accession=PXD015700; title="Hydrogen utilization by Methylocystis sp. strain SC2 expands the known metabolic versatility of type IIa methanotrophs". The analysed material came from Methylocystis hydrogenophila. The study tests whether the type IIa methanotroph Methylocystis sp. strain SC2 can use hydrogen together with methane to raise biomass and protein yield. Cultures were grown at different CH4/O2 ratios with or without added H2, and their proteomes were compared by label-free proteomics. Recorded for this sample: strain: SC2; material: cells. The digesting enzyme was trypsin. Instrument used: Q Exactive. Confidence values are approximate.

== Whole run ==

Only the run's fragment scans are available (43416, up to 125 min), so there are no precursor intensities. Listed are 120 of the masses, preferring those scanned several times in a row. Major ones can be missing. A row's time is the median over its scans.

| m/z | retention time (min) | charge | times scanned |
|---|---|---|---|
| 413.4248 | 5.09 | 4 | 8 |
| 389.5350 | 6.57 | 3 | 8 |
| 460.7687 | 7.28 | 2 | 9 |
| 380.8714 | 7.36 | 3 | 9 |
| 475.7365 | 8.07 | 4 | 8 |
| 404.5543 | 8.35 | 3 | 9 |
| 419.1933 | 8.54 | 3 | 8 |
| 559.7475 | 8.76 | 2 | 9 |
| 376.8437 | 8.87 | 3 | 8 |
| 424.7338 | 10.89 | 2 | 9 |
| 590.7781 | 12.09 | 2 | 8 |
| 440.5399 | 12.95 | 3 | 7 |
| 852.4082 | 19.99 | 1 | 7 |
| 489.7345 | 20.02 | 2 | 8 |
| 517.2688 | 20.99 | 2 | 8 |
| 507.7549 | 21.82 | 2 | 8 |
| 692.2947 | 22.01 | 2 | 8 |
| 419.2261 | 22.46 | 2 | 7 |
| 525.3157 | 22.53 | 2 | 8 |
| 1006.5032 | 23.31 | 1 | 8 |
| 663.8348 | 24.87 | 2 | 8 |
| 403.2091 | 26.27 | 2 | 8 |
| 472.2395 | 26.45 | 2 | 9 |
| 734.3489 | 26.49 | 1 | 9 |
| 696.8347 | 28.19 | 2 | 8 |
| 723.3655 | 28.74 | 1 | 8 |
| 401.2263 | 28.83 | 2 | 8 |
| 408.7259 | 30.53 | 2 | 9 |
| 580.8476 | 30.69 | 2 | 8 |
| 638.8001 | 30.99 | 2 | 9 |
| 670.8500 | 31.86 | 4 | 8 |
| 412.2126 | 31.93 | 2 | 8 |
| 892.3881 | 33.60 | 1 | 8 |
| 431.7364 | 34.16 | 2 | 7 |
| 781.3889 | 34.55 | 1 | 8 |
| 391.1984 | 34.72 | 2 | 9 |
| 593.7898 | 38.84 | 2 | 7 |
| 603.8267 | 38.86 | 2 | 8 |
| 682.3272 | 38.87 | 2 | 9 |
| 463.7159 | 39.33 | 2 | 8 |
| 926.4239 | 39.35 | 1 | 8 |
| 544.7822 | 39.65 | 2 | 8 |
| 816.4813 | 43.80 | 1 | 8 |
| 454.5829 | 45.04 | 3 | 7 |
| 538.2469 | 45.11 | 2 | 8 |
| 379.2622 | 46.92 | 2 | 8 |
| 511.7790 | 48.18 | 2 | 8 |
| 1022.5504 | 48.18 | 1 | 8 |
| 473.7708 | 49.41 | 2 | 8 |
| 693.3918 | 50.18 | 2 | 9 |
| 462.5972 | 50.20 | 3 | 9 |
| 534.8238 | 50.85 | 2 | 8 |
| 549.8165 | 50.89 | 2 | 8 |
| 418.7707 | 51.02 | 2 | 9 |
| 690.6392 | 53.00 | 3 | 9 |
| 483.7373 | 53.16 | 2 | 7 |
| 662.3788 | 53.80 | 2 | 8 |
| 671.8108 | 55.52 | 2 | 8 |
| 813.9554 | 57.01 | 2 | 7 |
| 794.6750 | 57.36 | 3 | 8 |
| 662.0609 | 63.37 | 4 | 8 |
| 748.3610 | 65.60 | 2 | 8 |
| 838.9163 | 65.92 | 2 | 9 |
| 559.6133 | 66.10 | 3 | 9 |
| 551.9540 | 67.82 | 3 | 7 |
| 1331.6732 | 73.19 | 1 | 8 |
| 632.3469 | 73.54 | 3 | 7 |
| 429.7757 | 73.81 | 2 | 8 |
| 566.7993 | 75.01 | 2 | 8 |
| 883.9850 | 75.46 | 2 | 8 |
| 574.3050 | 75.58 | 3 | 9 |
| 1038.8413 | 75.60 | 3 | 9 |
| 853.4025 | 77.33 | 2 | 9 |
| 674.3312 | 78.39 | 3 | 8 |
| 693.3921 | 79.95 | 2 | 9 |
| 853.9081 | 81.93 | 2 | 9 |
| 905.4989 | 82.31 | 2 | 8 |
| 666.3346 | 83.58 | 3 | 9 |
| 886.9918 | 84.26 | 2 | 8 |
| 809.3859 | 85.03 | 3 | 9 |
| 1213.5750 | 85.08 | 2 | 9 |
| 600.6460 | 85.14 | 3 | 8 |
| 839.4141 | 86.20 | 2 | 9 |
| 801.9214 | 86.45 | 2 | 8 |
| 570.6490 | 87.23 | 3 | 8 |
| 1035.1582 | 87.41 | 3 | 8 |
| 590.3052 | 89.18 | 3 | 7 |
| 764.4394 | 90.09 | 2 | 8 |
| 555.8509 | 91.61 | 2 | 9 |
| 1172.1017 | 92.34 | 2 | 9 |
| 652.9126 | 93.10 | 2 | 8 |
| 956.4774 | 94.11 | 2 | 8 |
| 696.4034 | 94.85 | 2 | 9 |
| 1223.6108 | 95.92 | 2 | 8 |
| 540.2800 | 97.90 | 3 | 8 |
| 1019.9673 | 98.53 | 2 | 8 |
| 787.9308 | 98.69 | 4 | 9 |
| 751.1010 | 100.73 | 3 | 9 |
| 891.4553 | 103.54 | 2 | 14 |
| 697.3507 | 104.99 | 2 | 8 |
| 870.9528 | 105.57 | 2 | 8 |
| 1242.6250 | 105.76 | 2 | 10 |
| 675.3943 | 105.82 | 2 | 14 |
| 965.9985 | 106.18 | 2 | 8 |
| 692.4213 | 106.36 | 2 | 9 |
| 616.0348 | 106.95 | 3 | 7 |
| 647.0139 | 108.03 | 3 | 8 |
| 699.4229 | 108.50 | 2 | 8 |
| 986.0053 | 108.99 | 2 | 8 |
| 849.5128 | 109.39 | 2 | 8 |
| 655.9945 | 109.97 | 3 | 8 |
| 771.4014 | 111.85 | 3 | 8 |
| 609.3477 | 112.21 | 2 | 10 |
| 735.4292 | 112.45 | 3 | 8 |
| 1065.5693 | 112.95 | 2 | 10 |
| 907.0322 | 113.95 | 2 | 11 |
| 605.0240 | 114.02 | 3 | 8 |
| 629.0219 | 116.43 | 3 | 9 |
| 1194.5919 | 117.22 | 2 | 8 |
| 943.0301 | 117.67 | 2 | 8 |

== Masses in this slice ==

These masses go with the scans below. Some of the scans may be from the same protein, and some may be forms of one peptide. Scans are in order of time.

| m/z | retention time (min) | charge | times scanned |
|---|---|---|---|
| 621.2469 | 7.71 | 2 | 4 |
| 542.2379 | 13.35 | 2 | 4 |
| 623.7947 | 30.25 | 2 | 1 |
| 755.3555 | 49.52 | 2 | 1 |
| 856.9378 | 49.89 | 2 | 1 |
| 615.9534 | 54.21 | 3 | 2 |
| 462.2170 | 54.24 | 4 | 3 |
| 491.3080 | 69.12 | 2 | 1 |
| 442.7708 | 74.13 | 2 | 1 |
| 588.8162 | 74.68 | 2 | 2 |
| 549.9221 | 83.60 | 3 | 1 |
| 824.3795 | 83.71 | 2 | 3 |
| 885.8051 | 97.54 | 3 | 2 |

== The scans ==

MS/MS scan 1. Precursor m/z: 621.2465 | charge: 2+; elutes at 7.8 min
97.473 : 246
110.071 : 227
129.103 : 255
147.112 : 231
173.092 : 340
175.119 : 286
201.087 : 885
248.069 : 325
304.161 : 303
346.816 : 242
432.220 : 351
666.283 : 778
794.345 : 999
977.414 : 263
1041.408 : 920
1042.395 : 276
Matched peaks: 175.119: y1 +R, 304.161: y2 +E, 432.220: y4 +GA, 666.283: y6 +SM(+15.99), 794.345: y7 +Q, 1041.408: y9 +SC(+57.02), 201.087: b2 +AE, 977.414: y9-CH4SO, 173.092: a2, 248.069: int SC(+57.02)
Top candidate: AESC(+57.02)QSM(+15.99)GAER
ID confidence: very strong, 99%

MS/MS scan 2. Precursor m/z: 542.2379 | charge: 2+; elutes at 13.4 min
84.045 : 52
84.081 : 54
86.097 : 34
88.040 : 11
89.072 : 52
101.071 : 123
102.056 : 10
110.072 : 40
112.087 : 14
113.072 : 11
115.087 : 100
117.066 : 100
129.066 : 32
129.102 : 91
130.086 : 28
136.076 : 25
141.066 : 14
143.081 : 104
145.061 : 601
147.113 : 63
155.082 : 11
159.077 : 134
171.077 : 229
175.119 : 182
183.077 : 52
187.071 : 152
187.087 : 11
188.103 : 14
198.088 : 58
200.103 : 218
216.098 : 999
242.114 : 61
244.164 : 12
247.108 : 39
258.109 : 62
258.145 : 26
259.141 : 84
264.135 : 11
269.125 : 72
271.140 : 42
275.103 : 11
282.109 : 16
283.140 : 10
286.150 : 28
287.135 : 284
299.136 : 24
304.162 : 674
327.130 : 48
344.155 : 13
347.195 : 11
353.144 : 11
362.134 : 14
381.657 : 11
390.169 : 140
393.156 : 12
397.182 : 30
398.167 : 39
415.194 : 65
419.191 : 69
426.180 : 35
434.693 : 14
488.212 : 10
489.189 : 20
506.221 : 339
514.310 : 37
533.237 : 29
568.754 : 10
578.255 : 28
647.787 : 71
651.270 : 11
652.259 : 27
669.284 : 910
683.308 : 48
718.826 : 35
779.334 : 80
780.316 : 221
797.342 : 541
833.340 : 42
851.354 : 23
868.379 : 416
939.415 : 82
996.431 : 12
Matched peaks: 175.119: y1 +R, 304.162: y2 +E, 419.191: y3 +D, 506.221: y4 +S, 669.284: y5 +Y, 797.342: y6 +Q, 868.379: y7 +A, 434.693: y7++, 939.415: y8 +A, 996.431: y9 +G, 145.061: b2 +SG, 216.098: b3 +A, 287.135: b4 +A, 415.194: b5 +Q, 578.255: b6 +Y, 780.316: b8 +SD, 286.150: y2-H2O, 488.212: y4-H2O, 489.189: y4-NH3, 651.270: y5-H2O, 652.259: y5-NH3, 779.334: y6-H2O, 390.169: y6-H2O++, 851.354: y7-NH3, 426.180: y7-NH3++, 198.088: b3-H2O, 269.125: b4-H2O, 397.182: b5-H2O, 398.167: b5-NH3, 117.066: a2, 188.103: a3, 259.141: a4, 533.237: parent-H2O++, 115.087: int AA-CO, 129.066: int GA, 143.081: int AA, 200.103: int AQ, 271.140: int AAQ, 84.045: imm. E-H2O, 88.040: imm. D, 101.071: imm. Q, 102.056: imm. E, 112.087: imm. R-NH3, 136.076: imm. Y
Top candidate: SGAAQYSDER
ID confidence: very strong, 99%

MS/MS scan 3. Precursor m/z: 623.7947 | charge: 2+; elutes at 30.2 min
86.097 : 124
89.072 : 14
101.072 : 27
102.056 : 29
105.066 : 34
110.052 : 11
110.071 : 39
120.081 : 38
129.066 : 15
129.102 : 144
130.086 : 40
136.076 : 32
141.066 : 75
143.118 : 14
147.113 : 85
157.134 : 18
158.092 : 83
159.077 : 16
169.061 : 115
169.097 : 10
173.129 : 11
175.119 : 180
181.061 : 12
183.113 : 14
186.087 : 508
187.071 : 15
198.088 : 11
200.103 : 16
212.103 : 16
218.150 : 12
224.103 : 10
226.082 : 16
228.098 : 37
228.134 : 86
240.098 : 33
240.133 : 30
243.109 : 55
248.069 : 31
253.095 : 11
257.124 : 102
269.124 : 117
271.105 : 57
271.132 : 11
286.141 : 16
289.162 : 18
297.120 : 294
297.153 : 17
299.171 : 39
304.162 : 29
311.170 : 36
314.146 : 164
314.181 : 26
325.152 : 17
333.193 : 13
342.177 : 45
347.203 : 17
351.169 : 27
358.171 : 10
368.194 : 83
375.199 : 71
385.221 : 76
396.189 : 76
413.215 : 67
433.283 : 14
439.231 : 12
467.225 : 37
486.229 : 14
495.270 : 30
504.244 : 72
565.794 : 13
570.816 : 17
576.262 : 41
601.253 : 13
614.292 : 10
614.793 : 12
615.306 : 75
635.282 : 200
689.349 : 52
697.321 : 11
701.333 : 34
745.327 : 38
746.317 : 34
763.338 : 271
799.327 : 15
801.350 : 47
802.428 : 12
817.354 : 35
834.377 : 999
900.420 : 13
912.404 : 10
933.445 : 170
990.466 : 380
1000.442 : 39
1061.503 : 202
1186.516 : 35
Matched peaks: 175.119: y1 +R, 304.162: y2 +E, 375.199: y3 +A, 504.244: y4 +E, 635.282: y5 +M, 763.338: y6 +Q, 834.377: y7 +A, 933.445: y8 +V, 467.225: y8++, 990.466: y9 +G, 1061.503: y10 +A, 186.087: b2 +AN, 257.124: b3 +A, 314.146: b4 +G, 413.215: b5 +V, 358.171: y3-NH3, 486.229: y4-H2O, 745.327: y6-H2O, 746.317: y6-NH3, 817.354: y7-NH3, 169.061: b2-NH3, 240.098: b3-NH3, 297.120: b4-NH3, 396.189: b5-NH3, 158.092: a2, 385.221: a5, 614.793: parent-H2O++, 129.066: int AG, 200.103: int AQ, 228.134: int AGV, 243.109: int NAG, 299.171: int VAQ, 342.177: int NAGV, 101.072: imm. Q, 102.056: imm. E
Top candidate: ANAGVAQMEAER
ID confidence: very strong, 99%

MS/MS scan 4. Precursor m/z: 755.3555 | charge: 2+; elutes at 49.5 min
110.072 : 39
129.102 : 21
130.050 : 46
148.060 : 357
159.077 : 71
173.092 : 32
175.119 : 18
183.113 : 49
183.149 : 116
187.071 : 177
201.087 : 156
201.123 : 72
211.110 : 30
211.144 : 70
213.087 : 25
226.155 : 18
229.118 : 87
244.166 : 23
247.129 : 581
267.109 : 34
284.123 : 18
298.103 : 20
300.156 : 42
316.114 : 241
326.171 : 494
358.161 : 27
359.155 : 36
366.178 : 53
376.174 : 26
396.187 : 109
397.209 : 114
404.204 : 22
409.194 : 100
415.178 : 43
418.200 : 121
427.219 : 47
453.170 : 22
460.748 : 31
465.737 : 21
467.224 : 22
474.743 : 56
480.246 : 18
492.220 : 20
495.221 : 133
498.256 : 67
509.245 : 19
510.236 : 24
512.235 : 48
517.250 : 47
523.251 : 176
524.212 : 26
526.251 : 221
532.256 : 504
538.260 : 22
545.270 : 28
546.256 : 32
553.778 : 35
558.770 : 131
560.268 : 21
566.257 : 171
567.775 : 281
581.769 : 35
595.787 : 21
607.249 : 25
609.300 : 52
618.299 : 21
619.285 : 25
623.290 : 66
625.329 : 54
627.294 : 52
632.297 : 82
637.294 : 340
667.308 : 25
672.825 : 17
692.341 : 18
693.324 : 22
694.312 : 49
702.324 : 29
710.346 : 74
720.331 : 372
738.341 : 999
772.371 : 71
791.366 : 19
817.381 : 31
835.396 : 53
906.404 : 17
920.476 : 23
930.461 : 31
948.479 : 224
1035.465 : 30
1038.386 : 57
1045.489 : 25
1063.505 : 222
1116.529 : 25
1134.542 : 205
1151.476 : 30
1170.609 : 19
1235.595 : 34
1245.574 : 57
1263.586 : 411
Matched peaks: 148.060: y1 +E, 247.129: y2 +V, 376.174: y3 +E, 772.371: y7, 229.118: b2 +LD, 366.178: b3 +H, 495.221: b4 +E, 566.257: b5 +A, 637.294: b6 +A, 738.341: b7 +T, 835.396: b8 +P, 418.200: b8++, 948.479: b9 +I, 474.743: b9++, 1063.505: b10 +D, 532.256: b10++, 1134.542: b11 +A, 567.775: b11++, 1263.586: b12 +E, 632.297: b12++, 130.050: y1-H2O, 358.161: y3-H2O, 211.110: b2-H2O, 619.285: b6-H2O, 720.331: b7-H2O, 817.381: b8-H2O, 409.194: b8-H2O++, 930.461: b9-H2O, 465.737: b9-H2O++, 1045.489: b10-H2O, 523.251: b10-H2O++, 1116.529: b11-H2O, 558.770: b11-H2O++, 1245.574: b12-H2O, 623.290: b12-H2O++, 672.825: b13-H2O++, 201.123: a2, 467.224: a4, 538.260: a5, 609.300: a6, 710.346: a7, 1235.595: a12, 159.077: int DA-CO, 173.092: int AT, 183.149: int PI-CO, 187.071: int DA, 201.087: int EA, 211.144: int PI, 267.109: int HE, 298.103: int DAE-H2O, 300.156: int IDA, 316.114: int DAE, 326.171: int PID, 397.209: int PIDA, 427.219: int TPID, 453.170: int DHEA, 526.251: int PIDAE, 110.072: imm. H
Top candidate: LDHEAATPIDAEVE
ID confidence: very strong, 99%

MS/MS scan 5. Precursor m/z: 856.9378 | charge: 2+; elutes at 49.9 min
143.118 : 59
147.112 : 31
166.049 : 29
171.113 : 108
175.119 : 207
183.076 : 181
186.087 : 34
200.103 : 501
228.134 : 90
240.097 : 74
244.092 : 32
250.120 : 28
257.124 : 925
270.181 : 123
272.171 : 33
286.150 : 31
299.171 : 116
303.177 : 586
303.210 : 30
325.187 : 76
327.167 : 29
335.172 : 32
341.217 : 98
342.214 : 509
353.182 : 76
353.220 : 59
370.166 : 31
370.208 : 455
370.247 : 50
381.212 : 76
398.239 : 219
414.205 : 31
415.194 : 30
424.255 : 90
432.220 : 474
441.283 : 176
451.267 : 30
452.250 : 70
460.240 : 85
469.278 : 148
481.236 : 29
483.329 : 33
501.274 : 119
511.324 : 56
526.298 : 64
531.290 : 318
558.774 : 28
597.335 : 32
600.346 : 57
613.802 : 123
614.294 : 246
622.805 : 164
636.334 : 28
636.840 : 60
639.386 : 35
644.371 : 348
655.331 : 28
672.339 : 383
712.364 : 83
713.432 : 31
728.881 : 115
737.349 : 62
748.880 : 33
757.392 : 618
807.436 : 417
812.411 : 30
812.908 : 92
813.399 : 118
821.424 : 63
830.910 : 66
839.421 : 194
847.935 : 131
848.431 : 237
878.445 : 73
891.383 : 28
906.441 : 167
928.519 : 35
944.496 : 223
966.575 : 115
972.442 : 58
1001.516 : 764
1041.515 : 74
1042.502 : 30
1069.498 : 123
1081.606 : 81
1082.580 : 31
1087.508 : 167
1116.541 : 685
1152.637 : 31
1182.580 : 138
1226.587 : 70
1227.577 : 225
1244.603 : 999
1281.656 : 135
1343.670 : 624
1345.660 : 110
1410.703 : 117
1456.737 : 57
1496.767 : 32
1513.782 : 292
Matched peaks: 175.119: y1 +R, 303.177: y2 +Q, 432.220: y3 +E, 531.290: y4 +V, 644.371: y5 +L, 807.436: y6 +Y, 944.496: y7 +H, 1001.516: y8 +G, 1116.541: y9 +D, 558.774: y9++, 1244.603: y10 +Q, 622.805: y10++, 1343.670: y11 +V, 672.339: y11++, 728.881: y12++ +L, 1513.782: y13 +G, 757.392: y13++, 821.424: y14++ +Q, 200.103: b2 +AQ, 257.124: b3 +G, 370.208: b4 +L, 469.278: b5 +V, 597.335: b6 +Q, 712.364: b7 +D, 906.441: b9 +GH, 1069.498: b10 +Y, 1182.580: b11 +L, 1281.656: b12 +V, 1410.703: b13 +E, 286.150: y2-NH3, 414.205: y3-H2O, 415.194: y3-NH3, 1226.587: y10-H2O, 1227.577: y10-NH3, 613.802: y10-H2O++, 614.294: y10-NH3++, 748.880: y13-NH3++, 812.411: y14-H2O++, 812.908: y14-NH3++, 183.076: b2-NH3, 240.097: b3-NH3, 353.182: b4-NH3, 451.267: b5-H2O, 452.250: b5-NH3, 342.214: a4, 441.283: a5, 878.445: a9, 1041.515: a10, 847.935: parent-H2O++, 848.431: parent-NH3++, 143.118: int GL-CO, 171.113: int GL, 186.087: int QG, 228.134: int VQ, 244.092: int QD, 270.181: int GLV, 299.171: int QGL, 341.217: int LVQ, 398.239: int QGLV
Top candidate: AQGLVQDGHYLVEQR
ID confidence: very strong, 99%

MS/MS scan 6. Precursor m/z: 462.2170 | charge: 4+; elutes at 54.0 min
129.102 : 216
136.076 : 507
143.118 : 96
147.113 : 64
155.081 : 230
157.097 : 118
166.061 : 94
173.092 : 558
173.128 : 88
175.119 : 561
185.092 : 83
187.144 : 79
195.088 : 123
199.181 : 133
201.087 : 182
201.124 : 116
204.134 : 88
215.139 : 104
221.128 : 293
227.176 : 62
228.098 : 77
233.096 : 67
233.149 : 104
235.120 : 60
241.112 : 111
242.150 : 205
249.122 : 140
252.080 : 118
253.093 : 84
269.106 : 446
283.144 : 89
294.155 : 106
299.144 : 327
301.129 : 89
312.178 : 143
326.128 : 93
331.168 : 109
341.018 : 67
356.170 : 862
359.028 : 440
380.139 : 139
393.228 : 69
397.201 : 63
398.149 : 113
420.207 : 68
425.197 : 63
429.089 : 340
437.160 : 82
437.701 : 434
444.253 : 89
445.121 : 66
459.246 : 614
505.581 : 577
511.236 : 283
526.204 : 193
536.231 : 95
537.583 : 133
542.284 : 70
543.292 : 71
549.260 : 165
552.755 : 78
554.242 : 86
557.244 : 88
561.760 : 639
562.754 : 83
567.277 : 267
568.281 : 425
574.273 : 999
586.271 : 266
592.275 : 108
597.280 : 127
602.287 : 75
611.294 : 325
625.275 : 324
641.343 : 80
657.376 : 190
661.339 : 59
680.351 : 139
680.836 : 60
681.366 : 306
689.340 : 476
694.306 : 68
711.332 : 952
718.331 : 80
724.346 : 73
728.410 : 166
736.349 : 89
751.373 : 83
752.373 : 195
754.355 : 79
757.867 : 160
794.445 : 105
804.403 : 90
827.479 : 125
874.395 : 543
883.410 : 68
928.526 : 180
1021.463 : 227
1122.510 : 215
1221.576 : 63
Matched peaks: 175.119: y1 +R, 312.178: y2 +H, 459.246: y3 +F, 574.273: y4 +D, 711.332: y5 +H, 356.170: y5++, 874.395: y6 +Y, 437.701: y6++, 1021.463: y7 +F, 511.236: y7++, 1122.510: y8 +T, 561.760: y8++, 1221.576: y9 +V, 611.294: y9++, 689.340: y11++ +GV, 757.867: y12++ +H, 505.581: y12+++, 549.260: y13+++ +M, 592.275: y14+++ +E, 201.087: b2 +AE, 526.204: b5 +MHG, 625.275: b6 +V, 724.346: b7 +V, 694.306: b12++, 557.244: y4-NH3, 552.755: y8-H2O++, 602.287: y9-H2O++, 173.092: a2, 597.280: a6, 129.102: int GV-CO, 157.097: int GV, 173.128: int VT-CO, 195.088: int HG, 201.124: int VT, 221.128: int TF-CO, 241.112: int MH-CO, 249.122: int TF, 253.093: int HD, 269.106: int MH, 294.155: int HGV, 301.129: int YH, 326.128: int MHG, 380.139: int EMH-H2O, 398.149: int EMH, 425.197: int MHGV, 136.076: imm. Y
Top candidate: AEMHGVVTFYHDFHR
ID confidence: very strong, 99%

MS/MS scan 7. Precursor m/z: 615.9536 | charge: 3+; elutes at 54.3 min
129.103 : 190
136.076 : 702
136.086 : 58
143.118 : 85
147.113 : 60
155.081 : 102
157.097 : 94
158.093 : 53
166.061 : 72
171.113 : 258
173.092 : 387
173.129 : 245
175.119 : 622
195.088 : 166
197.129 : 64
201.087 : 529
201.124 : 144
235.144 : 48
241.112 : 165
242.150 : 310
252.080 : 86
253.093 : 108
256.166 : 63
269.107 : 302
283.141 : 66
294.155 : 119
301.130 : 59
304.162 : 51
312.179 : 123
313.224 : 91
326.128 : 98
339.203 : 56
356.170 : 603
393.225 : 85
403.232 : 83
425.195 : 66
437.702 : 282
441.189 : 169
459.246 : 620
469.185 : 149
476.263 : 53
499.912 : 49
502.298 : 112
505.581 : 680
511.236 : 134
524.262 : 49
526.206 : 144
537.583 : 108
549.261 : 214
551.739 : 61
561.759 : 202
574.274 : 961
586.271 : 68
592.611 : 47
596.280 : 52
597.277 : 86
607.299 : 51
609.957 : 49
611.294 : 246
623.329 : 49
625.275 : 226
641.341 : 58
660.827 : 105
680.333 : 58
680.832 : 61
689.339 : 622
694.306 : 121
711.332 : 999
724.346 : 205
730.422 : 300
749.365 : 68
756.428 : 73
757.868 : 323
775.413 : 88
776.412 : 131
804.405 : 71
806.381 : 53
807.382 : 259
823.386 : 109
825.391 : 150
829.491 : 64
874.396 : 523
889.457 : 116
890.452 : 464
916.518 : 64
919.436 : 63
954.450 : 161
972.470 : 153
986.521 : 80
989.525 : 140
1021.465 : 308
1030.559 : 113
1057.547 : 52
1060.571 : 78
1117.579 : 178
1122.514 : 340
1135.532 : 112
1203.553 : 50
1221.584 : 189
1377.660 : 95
The same neutral mass as scan 6, in a different charge state and at about the same time. Shared peaks include scan 6's y8, y8++, y9, y9++, y11++, y12++, y12+++ and y13+++.
Matched peaks: 175.119: y1 +R, 312.179: y2 +H, 459.246: y3 +F, 574.274: y4 +D, 711.332: y5 +H, 356.170: y5++, 874.396: y6 +Y, 437.702: y6++, 1021.465: y7 +F, 511.236: y7++, 1122.514: y8 +T, 561.759: y8++, 1221.584: y9 +V, 611.294: y9++, 660.827: y10++ +V, 1377.660: y11 +G, 689.339: y11++, 757.868: y12++ +H, 505.581: y12+++, 823.386: y13++ +M, 549.261: y13+++, 201.087: b2 +AE, 469.185: b4 +MH, 526.206: b5 +G, 625.275: b6 +V, 724.346: b7 +V, 825.391: b8 +T, 972.470: b9 +F, 1135.532: b10 +Y, 694.306: b12++ +HD, 158.093: y1-NH3, 680.333: y11-H2O++, 680.832: y11-NH3++, 807.382: b8-H2O, 954.450: b9-H2O, 173.092: a2, 441.189: a4, 609.957: parent-H2O+++, 129.103: int GV-CO, 157.097: int GV, 173.129: int VT-CO, 195.088: int HG, 201.124: int VT, 241.112: int MH-CO, 253.093: int HD, 256.166: int GVV, 269.107: int MH, 294.155: int HGV, 301.130: int YH, 326.128: int MHG, 393.225: int HGVV, 425.195: int MHGV, 136.076: imm. Y
Top candidate: AEMHGVVTFYHDFHR
ID confidence: very strong, 99%

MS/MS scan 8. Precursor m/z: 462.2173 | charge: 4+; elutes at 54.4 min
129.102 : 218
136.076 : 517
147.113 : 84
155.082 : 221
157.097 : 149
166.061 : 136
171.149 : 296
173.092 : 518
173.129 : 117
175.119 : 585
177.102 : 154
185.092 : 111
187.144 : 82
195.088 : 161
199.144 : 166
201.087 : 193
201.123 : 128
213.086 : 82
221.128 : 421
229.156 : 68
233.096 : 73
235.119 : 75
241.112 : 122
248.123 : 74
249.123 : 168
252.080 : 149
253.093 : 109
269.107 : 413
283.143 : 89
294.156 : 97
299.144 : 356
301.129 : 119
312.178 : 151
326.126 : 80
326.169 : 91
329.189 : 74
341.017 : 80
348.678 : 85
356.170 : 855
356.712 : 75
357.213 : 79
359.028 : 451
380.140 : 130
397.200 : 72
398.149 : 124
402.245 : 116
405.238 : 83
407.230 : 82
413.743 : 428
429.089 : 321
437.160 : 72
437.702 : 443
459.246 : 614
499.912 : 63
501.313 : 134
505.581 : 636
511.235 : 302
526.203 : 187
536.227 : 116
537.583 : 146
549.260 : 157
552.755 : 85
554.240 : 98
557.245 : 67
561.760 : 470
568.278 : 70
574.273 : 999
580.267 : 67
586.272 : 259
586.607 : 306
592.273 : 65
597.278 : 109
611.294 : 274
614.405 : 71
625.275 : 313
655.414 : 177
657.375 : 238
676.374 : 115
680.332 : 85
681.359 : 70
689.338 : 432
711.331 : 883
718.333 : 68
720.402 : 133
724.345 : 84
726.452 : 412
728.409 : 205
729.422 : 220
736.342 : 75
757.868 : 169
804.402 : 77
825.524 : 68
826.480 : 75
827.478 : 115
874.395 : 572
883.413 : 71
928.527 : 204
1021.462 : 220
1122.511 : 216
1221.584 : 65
Same neutral mass as scan 7, at another charge and at about the same time. Shared peaks include that scan's y8, y8++, y9, y9++, y11++, y12++, y12+++ and y13+++.
Matched peaks: 175.119: y1 +R, 312.178: y2 +H, 459.246: y3 +F, 574.273: y4 +D, 711.331: y5 +H, 356.170: y5++, 874.395: y6 +Y, 437.702: y6++, 1021.462: y7 +F, 511.235: y7++, 1122.511: y8 +T, 561.760: y8++, 1221.584: y9 +V, 611.294: y9++, 689.338: y11++ +GV, 757.868: y12++ +H, 505.581: y12+++, 549.260: y13+++ +M, 592.273: y14+++ +E, 201.087: b2 +AE, 526.203: b5 +MHG, 625.275: b6 +V, 724.345: b7 +V, 557.245: y4-NH3, 552.755: y8-H2O++, 680.332: y11-H2O++, 173.092: a2, 597.278: a6, 129.102: int GV-CO, 157.097: int GV, 171.149: int VV-CO, 173.129: int VT-CO, 195.088: int HG, 199.144: int VV, 201.123: int VT, 221.128: int TF-CO, 241.112: int MH-CO, 249.123: int TF, 253.093: int HD, 269.107: int MH, 294.156: int HGV, 301.129: int YH, 326.126: int MHG, 357.213: int GVVT, 380.140: int EMH-H2O, 398.149: int EMH, 136.076: imm. Y
Top candidate: AEMHGVVTFYHDFHR
ID confidence: very strong, 99%

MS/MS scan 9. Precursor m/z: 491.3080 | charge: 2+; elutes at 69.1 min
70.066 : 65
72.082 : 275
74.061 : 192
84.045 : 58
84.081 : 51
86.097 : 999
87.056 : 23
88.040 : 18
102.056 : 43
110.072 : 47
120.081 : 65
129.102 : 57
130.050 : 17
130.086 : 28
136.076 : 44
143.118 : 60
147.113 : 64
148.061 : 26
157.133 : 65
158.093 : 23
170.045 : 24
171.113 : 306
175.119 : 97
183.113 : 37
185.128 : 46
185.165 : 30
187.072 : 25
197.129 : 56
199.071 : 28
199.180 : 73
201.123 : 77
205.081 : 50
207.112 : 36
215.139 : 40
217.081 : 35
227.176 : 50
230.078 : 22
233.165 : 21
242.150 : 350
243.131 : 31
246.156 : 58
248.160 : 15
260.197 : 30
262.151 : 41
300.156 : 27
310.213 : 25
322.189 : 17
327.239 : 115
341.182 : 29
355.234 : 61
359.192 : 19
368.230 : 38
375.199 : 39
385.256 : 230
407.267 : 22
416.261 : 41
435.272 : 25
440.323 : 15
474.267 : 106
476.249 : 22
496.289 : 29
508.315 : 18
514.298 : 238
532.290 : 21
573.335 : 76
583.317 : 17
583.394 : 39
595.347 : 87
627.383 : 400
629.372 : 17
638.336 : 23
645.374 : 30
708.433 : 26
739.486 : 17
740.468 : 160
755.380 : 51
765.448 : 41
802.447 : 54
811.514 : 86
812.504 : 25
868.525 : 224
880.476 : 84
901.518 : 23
Matched peaks: 175.119: y1 +R, 385.256: y3 +PL, 514.298: y4 +E, 627.383: y5 +I, 740.468: y6 +L, 868.525: y8 +GA, 171.113: b2 +LG, 242.150: b3 +A, 355.234: b4 +L, 158.093: y1-NH3, 368.230: y3-NH3, 496.289: y4-H2O, 143.118: a2, 327.239: a4, 157.133: int AL-CO, 185.128: int AL, 199.180: int LI-CO, 227.176: int LI, 70.066: imm. P, 84.045: imm. E-H2O, 86.097: imm. L/I, 102.056: imm. E
Top candidate: LGALIEPLR
ID confidence: very strong, 99%
Probable second peptide in the scan: KFIGLGADVVVEAR [z=3] - 246.156: y2, 375.199: y3, 474.267: y4, 573.335: y5, 802.447: b8, 901.518: b9

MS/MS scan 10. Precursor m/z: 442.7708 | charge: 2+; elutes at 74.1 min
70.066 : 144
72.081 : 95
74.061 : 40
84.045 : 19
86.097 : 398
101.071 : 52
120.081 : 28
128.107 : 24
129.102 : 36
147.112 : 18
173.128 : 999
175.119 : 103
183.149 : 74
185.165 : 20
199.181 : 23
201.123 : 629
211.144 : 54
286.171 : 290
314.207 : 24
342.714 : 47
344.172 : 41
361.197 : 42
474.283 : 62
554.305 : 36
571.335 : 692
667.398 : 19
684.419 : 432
Matched peaks: 175.119: y1 +R, 361.197: y2 +W, 474.283: y3 +I, 571.335: y4 +P, 286.171: y4++, 684.419: y5 +L, 342.714: y5++, 201.123: b2 +TV, 314.207: b3 +L, 344.172: y2-NH3, 554.305: y4-NH3, 667.398: y5-NH3, 74.061: a1, 173.128: a2, 183.149: int LP-CO, 211.144: int LP, 70.066: imm. P, 72.081: imm. V, 86.097: imm. L/I
Top candidate: TVLPIWR
ID confidence: very strong, 99%

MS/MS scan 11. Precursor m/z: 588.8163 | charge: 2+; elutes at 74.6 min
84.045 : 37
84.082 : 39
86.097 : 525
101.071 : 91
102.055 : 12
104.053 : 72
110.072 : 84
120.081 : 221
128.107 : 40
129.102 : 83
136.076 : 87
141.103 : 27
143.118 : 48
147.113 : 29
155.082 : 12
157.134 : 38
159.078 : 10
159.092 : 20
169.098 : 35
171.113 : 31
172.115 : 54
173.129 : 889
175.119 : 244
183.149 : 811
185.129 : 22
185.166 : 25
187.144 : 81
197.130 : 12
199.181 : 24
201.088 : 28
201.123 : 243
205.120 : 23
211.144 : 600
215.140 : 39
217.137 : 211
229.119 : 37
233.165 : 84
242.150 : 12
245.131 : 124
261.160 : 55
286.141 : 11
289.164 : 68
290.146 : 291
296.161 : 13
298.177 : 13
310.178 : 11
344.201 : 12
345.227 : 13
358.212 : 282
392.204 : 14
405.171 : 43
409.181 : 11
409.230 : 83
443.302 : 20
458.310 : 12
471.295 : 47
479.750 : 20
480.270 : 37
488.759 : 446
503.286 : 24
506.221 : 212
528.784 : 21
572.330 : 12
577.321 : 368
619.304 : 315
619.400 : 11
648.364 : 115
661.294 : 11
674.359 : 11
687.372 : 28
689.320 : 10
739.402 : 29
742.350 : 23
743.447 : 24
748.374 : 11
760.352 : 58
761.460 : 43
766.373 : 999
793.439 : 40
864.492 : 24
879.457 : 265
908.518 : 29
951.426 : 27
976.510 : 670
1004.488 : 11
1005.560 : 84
Matched peaks: 175.119: y1 +R, 290.146: y2 +D, 405.171: y3 +D, 506.221: y4 +T, 619.304: y5 +L, 766.373: y6 +F, 879.457: y7 +L, 976.510: y8 +P, 488.759: y8++, 201.123: b2 +TV, 298.177: b3 +P, 479.750: y8-H2O++, 173.129: a2, 183.149: int PL-CO, 187.144: int LT-CO, 197.130: int VP, 211.144: int PL, 215.140: int LT, 233.165: int LF-CO, 261.160: int LF, 358.212: int PLF, 471.295: int PLFL, 687.372: int PLFLTD, 86.097: imm. L/I, 120.081: imm. F
Top candidate: TVPLFLTDDR
ID confidence: very strong, 99%

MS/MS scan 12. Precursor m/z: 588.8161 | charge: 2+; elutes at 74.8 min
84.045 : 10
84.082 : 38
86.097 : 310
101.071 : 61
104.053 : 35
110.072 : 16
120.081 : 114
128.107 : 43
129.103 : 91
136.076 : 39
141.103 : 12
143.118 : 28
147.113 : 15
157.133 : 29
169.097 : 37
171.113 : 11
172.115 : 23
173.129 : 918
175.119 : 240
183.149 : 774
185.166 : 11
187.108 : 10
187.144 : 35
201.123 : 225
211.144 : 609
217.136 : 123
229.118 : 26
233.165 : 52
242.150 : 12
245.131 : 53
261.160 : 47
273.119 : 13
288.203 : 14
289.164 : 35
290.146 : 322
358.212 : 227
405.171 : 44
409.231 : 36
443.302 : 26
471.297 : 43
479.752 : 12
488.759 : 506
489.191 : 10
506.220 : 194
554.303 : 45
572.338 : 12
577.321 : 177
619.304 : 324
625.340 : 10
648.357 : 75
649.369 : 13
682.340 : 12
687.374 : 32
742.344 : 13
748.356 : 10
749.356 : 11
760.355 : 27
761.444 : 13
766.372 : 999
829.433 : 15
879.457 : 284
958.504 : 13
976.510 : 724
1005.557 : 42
The same precursor as scan 11 and at about the same time. Shared peaks include that scan's y2, y3, y4, y5, y6, y7, y8 and y8++.
Matched peaks: 175.119: y1 +R, 290.146: y2 +D, 405.171: y3 +D, 506.220: y4 +T, 619.304: y5 +L, 766.372: y6 +F, 879.457: y7 +L, 976.510: y8 +P, 488.759: y8++, 201.123: b2 +TV, 273.119: y2-NH3, 489.191: y4-NH3, 748.356: y6-H2O, 958.504: y8-H2O, 479.752: y8-H2O++, 173.129: a2, 183.149: int PL-CO, 211.144: int PL, 233.165: int LF-CO, 261.160: int LF, 358.212: int PLF, 471.297: int PLFL, 687.374: int PLFLTD, 86.097: imm. L/I, 120.081: imm. F
Top candidate: TVPLFLTDDR
ID confidence: very strong, 99%

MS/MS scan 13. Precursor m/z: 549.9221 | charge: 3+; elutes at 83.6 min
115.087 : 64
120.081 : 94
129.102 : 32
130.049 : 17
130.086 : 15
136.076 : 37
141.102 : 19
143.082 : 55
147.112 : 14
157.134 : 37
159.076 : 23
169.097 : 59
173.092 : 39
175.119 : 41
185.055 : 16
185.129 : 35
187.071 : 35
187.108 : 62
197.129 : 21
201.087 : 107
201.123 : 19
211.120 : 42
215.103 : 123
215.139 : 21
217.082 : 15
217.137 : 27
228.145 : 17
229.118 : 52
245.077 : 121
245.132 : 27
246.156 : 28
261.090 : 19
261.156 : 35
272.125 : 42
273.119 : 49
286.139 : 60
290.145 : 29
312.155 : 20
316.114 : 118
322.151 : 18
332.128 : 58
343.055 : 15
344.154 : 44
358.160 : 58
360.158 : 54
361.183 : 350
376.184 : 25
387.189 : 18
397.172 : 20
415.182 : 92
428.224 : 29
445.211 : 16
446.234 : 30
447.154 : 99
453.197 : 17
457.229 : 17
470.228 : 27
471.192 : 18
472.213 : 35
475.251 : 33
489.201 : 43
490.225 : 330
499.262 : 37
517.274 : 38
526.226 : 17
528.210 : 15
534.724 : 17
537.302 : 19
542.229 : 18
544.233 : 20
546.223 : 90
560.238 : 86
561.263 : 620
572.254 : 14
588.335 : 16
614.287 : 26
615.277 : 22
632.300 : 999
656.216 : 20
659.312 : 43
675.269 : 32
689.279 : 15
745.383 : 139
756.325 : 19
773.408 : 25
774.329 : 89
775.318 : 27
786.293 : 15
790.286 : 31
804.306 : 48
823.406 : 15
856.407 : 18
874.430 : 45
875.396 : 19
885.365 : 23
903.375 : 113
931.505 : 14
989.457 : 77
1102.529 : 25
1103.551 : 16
Matched peaks: 290.145: y2 +RD, 361.183: y3 +A, 490.225: y4 +E, 561.263: y5 +A, 632.300: y6 +A, 745.383: y7 +I, 874.430: y8 +E, 989.457: y9 +D, 1102.529: y10 +L, 215.103: b2 +VD, 286.139: b3 +A, 415.182: b4 +E, 546.223: b5 +M, 659.312: b6 +L, 774.329: b7 +D, 903.375: b8 +E, 273.119: y2-NH3, 344.154: y3-NH3, 472.213: y4-H2O, 544.233: y5-NH3, 614.287: y6-H2O, 615.277: y6-NH3, 397.172: b4-H2O, 528.210: b5-H2O, 756.325: b7-H2O, 885.365: b8-H2O, 187.108: a2, 387.189: a4, 115.087: int AA-CO, 143.082: int AA, 157.134: int IA-CO, 159.076: int DA-CO, 173.092: int AE-CO, 185.129: int IA, 187.071: int DA, 201.087: int AE, 201.123: int LD-CO, 217.082: int DE-CO, 217.137: int ML-CO, 228.145: int AR, 229.118: int LD, 245.077: int DE, 245.132: int ML, 261.090: int EM, 272.125: int AAE, 316.114: int DAE, 332.128: int AEM, 358.160: int LDE, 360.158: int MLD, 428.224: int AEAR, 445.211: int AEML, 447.154: int DAEM, 489.201: int EMLD
Top candidate: VDAEMLDEIAAEARD
ID confidence: very strong, 99%

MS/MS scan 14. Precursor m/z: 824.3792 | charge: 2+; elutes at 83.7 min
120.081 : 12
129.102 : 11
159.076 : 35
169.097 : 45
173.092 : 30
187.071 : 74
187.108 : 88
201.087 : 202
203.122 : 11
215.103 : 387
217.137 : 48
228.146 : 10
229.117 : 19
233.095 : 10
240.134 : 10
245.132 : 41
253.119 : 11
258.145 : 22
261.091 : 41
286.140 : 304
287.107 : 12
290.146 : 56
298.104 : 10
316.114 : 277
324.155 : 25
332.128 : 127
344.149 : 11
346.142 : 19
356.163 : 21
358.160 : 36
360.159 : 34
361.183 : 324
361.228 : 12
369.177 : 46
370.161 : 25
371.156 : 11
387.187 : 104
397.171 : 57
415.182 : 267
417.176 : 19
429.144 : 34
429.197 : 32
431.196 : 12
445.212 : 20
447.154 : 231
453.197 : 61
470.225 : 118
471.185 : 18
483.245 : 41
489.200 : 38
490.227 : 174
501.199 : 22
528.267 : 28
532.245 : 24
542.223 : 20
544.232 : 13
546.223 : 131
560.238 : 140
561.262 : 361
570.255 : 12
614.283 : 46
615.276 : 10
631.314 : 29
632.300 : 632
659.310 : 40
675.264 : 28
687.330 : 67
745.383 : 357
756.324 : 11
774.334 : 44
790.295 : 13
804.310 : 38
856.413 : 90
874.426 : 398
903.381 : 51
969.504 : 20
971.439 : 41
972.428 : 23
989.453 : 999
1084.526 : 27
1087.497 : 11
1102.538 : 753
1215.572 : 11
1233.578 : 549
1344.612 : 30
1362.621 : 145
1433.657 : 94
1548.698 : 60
Same neutral mass as scan 13, in a different charge state and at about the same time. The peaks in common include that scan's y3, y4, y5, y6, y7, y8, y9 and y10.
Matched peaks: 290.146: y2 +RD, 361.183: y3 +A, 490.227: y4 +E, 561.262: y5 +A, 632.300: y6 +A, 745.383: y7 +I, 874.426: y8 +E, 989.453: y9 +D, 1102.538: y10 +L, 1233.578: y11 +M, 1362.621: y12 +E, 1433.657: y13 +A, 1548.698: y14 +D, 215.103: b2 +VD, 286.140: b3 +A, 415.182: b4 +E, 546.223: b5 +M, 659.310: b6 +L, 774.334: b7 +D, 903.381: b8 +E, 1087.497: b10 +IA, 544.232: y5-NH3, 615.276: y6-NH3, 856.413: y8-H2O, 971.439: y9-H2O, 972.428: y9-NH3, 1084.526: y10-H2O, 1215.572: y11-H2O, 1344.612: y12-H2O, 397.171: b4-H2O, 756.324: b7-H2O, 187.108: a2, 258.145: a3, 387.187: a4, 631.314: a6, 159.076: int DA-CO, 173.092: int AE-CO, 187.071: int DA, 201.087: int AE, 217.137: int ML-CO, 228.146: int AR, 229.117: int LD, 233.095: int EM-CO, 245.132: int ML, 261.091: int EM, 298.104: int DAE-H2O, 316.114: int DAE, 332.128: int AEM, 358.160: int LDE, 360.159: int MLD, 429.197: int DEIA, 445.212: int AEML, 447.154: int DAEM, 489.200: int EMLD
Top candidate: VDAEMLDEIAAEARD
ID confidence: very strong, 99%

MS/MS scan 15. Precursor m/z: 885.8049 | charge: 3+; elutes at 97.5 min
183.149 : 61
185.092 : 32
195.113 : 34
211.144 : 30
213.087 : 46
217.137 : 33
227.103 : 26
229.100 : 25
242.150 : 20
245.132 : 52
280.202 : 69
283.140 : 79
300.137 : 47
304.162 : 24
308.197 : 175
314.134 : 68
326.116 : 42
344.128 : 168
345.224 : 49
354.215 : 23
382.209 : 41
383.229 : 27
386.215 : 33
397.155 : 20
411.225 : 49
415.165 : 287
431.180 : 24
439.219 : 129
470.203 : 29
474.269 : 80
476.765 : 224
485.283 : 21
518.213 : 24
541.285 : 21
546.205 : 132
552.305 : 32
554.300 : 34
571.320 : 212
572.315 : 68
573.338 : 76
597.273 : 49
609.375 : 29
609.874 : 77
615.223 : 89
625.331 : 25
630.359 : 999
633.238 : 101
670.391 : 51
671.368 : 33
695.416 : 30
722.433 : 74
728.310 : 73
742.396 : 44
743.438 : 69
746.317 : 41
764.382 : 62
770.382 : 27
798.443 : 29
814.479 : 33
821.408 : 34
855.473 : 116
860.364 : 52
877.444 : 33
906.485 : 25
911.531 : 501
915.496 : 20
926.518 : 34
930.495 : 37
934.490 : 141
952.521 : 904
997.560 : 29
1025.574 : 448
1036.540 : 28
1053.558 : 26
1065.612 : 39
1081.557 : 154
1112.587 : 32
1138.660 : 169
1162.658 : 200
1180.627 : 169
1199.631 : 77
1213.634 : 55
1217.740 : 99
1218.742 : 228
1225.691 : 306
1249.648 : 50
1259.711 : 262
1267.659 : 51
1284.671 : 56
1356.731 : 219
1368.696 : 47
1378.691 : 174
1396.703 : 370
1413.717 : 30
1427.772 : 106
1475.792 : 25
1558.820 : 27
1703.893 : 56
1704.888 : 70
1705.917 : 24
Matched peaks: 345.224: y3 +GIR, 474.269: y4 +E, 571.320: y5 +P, 670.391: y6 +V, 798.443: y7 +Q, 855.473: y8 +G, 952.521: y9 +P, 476.765: y9++, 1065.612: y10 +I, 1162.658: y11 +P, 1259.711: y12 +P, 630.359: y12++, 1475.792: y14 +SE, 764.382: b7, 821.408: b8 +G, 934.490: b9 +L, 1081.557: b10 +F, 541.285: b10++, 1180.627: b11 +V, 1267.659: b12 +S, 1396.703: b13 +E, 1703.893: b16 +PPI, 554.300: y5-NH3, 1704.888: y16-NH3, 1249.648: b12-H2O, 625.331: b12-H2O++, 1378.691: b13-H2O, 1053.558: a10, 183.149: int PI-CO, 195.113: int PP, 211.144: int PI, 227.103: int EP, 242.150: int LQ, 283.140: int PGQ, 308.197: int PPI, 314.134: int SEP, 382.209: int PGQV
Top candidate: AALQGWHGLFVSEPPIPGQVPEGIR
ID confidence: very strong, 99%

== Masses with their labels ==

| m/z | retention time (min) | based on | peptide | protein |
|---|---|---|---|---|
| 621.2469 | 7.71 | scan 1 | AESC(+57.02)QSM(+15.99)GAER | Formate dehydrogenase subunit gamma (A0A3G8M0S5) |
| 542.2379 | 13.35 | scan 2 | SGAAQYSDER | Formate dehydrogenase subunit gamma (A0A3G8M0S5) |
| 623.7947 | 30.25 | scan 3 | ANAGVAQMEAER | holA |
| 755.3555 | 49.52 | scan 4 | LDHEAATPIDAEVE | Glycosyltransferase (A0A3G8M7A8) |
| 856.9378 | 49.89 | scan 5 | AQGLVQDGHYLVEQR | Glycosyltransferase (A0A3G8M7A8) |
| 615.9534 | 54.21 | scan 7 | AEMHGVVTFYHDFHR | Formate dehydrogenase subunit gamma (A0A3G8M0S5) |
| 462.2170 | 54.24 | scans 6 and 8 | AEMHGVVTFYHDFHR | Formate dehydrogenase subunit gamma (A0A3G8M0S5) |
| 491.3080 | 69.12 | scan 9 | LGALIEPLR | holA |
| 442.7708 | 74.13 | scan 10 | TVLPIWR | Glycosyltransferase (A0A3G8M7A8) |
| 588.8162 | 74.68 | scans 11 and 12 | TVPLFLTDDR | Glycosyltransferase (A0A3G8M7A8) |
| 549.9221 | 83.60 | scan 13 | VDAEMLDEIAAEARD | Formate dehydrogenase subunit gamma (A0A3G8M0S5) |
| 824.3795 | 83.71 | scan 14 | VDAEMLDEIAAEARD | Formate dehydrogenase subunit gamma (A0A3G8M0S5) |
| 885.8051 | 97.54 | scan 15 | AALQGWHGLFVSEPPIPGQVPEGIR | Glycosyltransferase (A0A3G8M7A8) |

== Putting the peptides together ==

- Scans 1, 2, 6, 7, 8, 13 and 14: 4 peptides of Formate dehydrogenase subunit gamma (EHO51_01445, A0A3G8M0S5, Methylocystis rosea). These scans cover residues 2-11, 57-71, 84-94 and 143-157 of its 157 residues.
- Scans 3 and 9: 2 peptides of DNA polymerase III subunit delta (holA, A0ABX6EGU3, Methylocystis rosea). These scans cover residues 303-311 and 319-330 of its 341 residues.
- Scans 4, 5, 10, 11, 12 and 15: 5 peptides of Glycosyltransferase (EHO51_09745, A0A3G8M7A8, Methylocystis rosea). These scans cover residues 163-172, 193-207, 251-275, 295-301 and 418-431 of its 431 residues.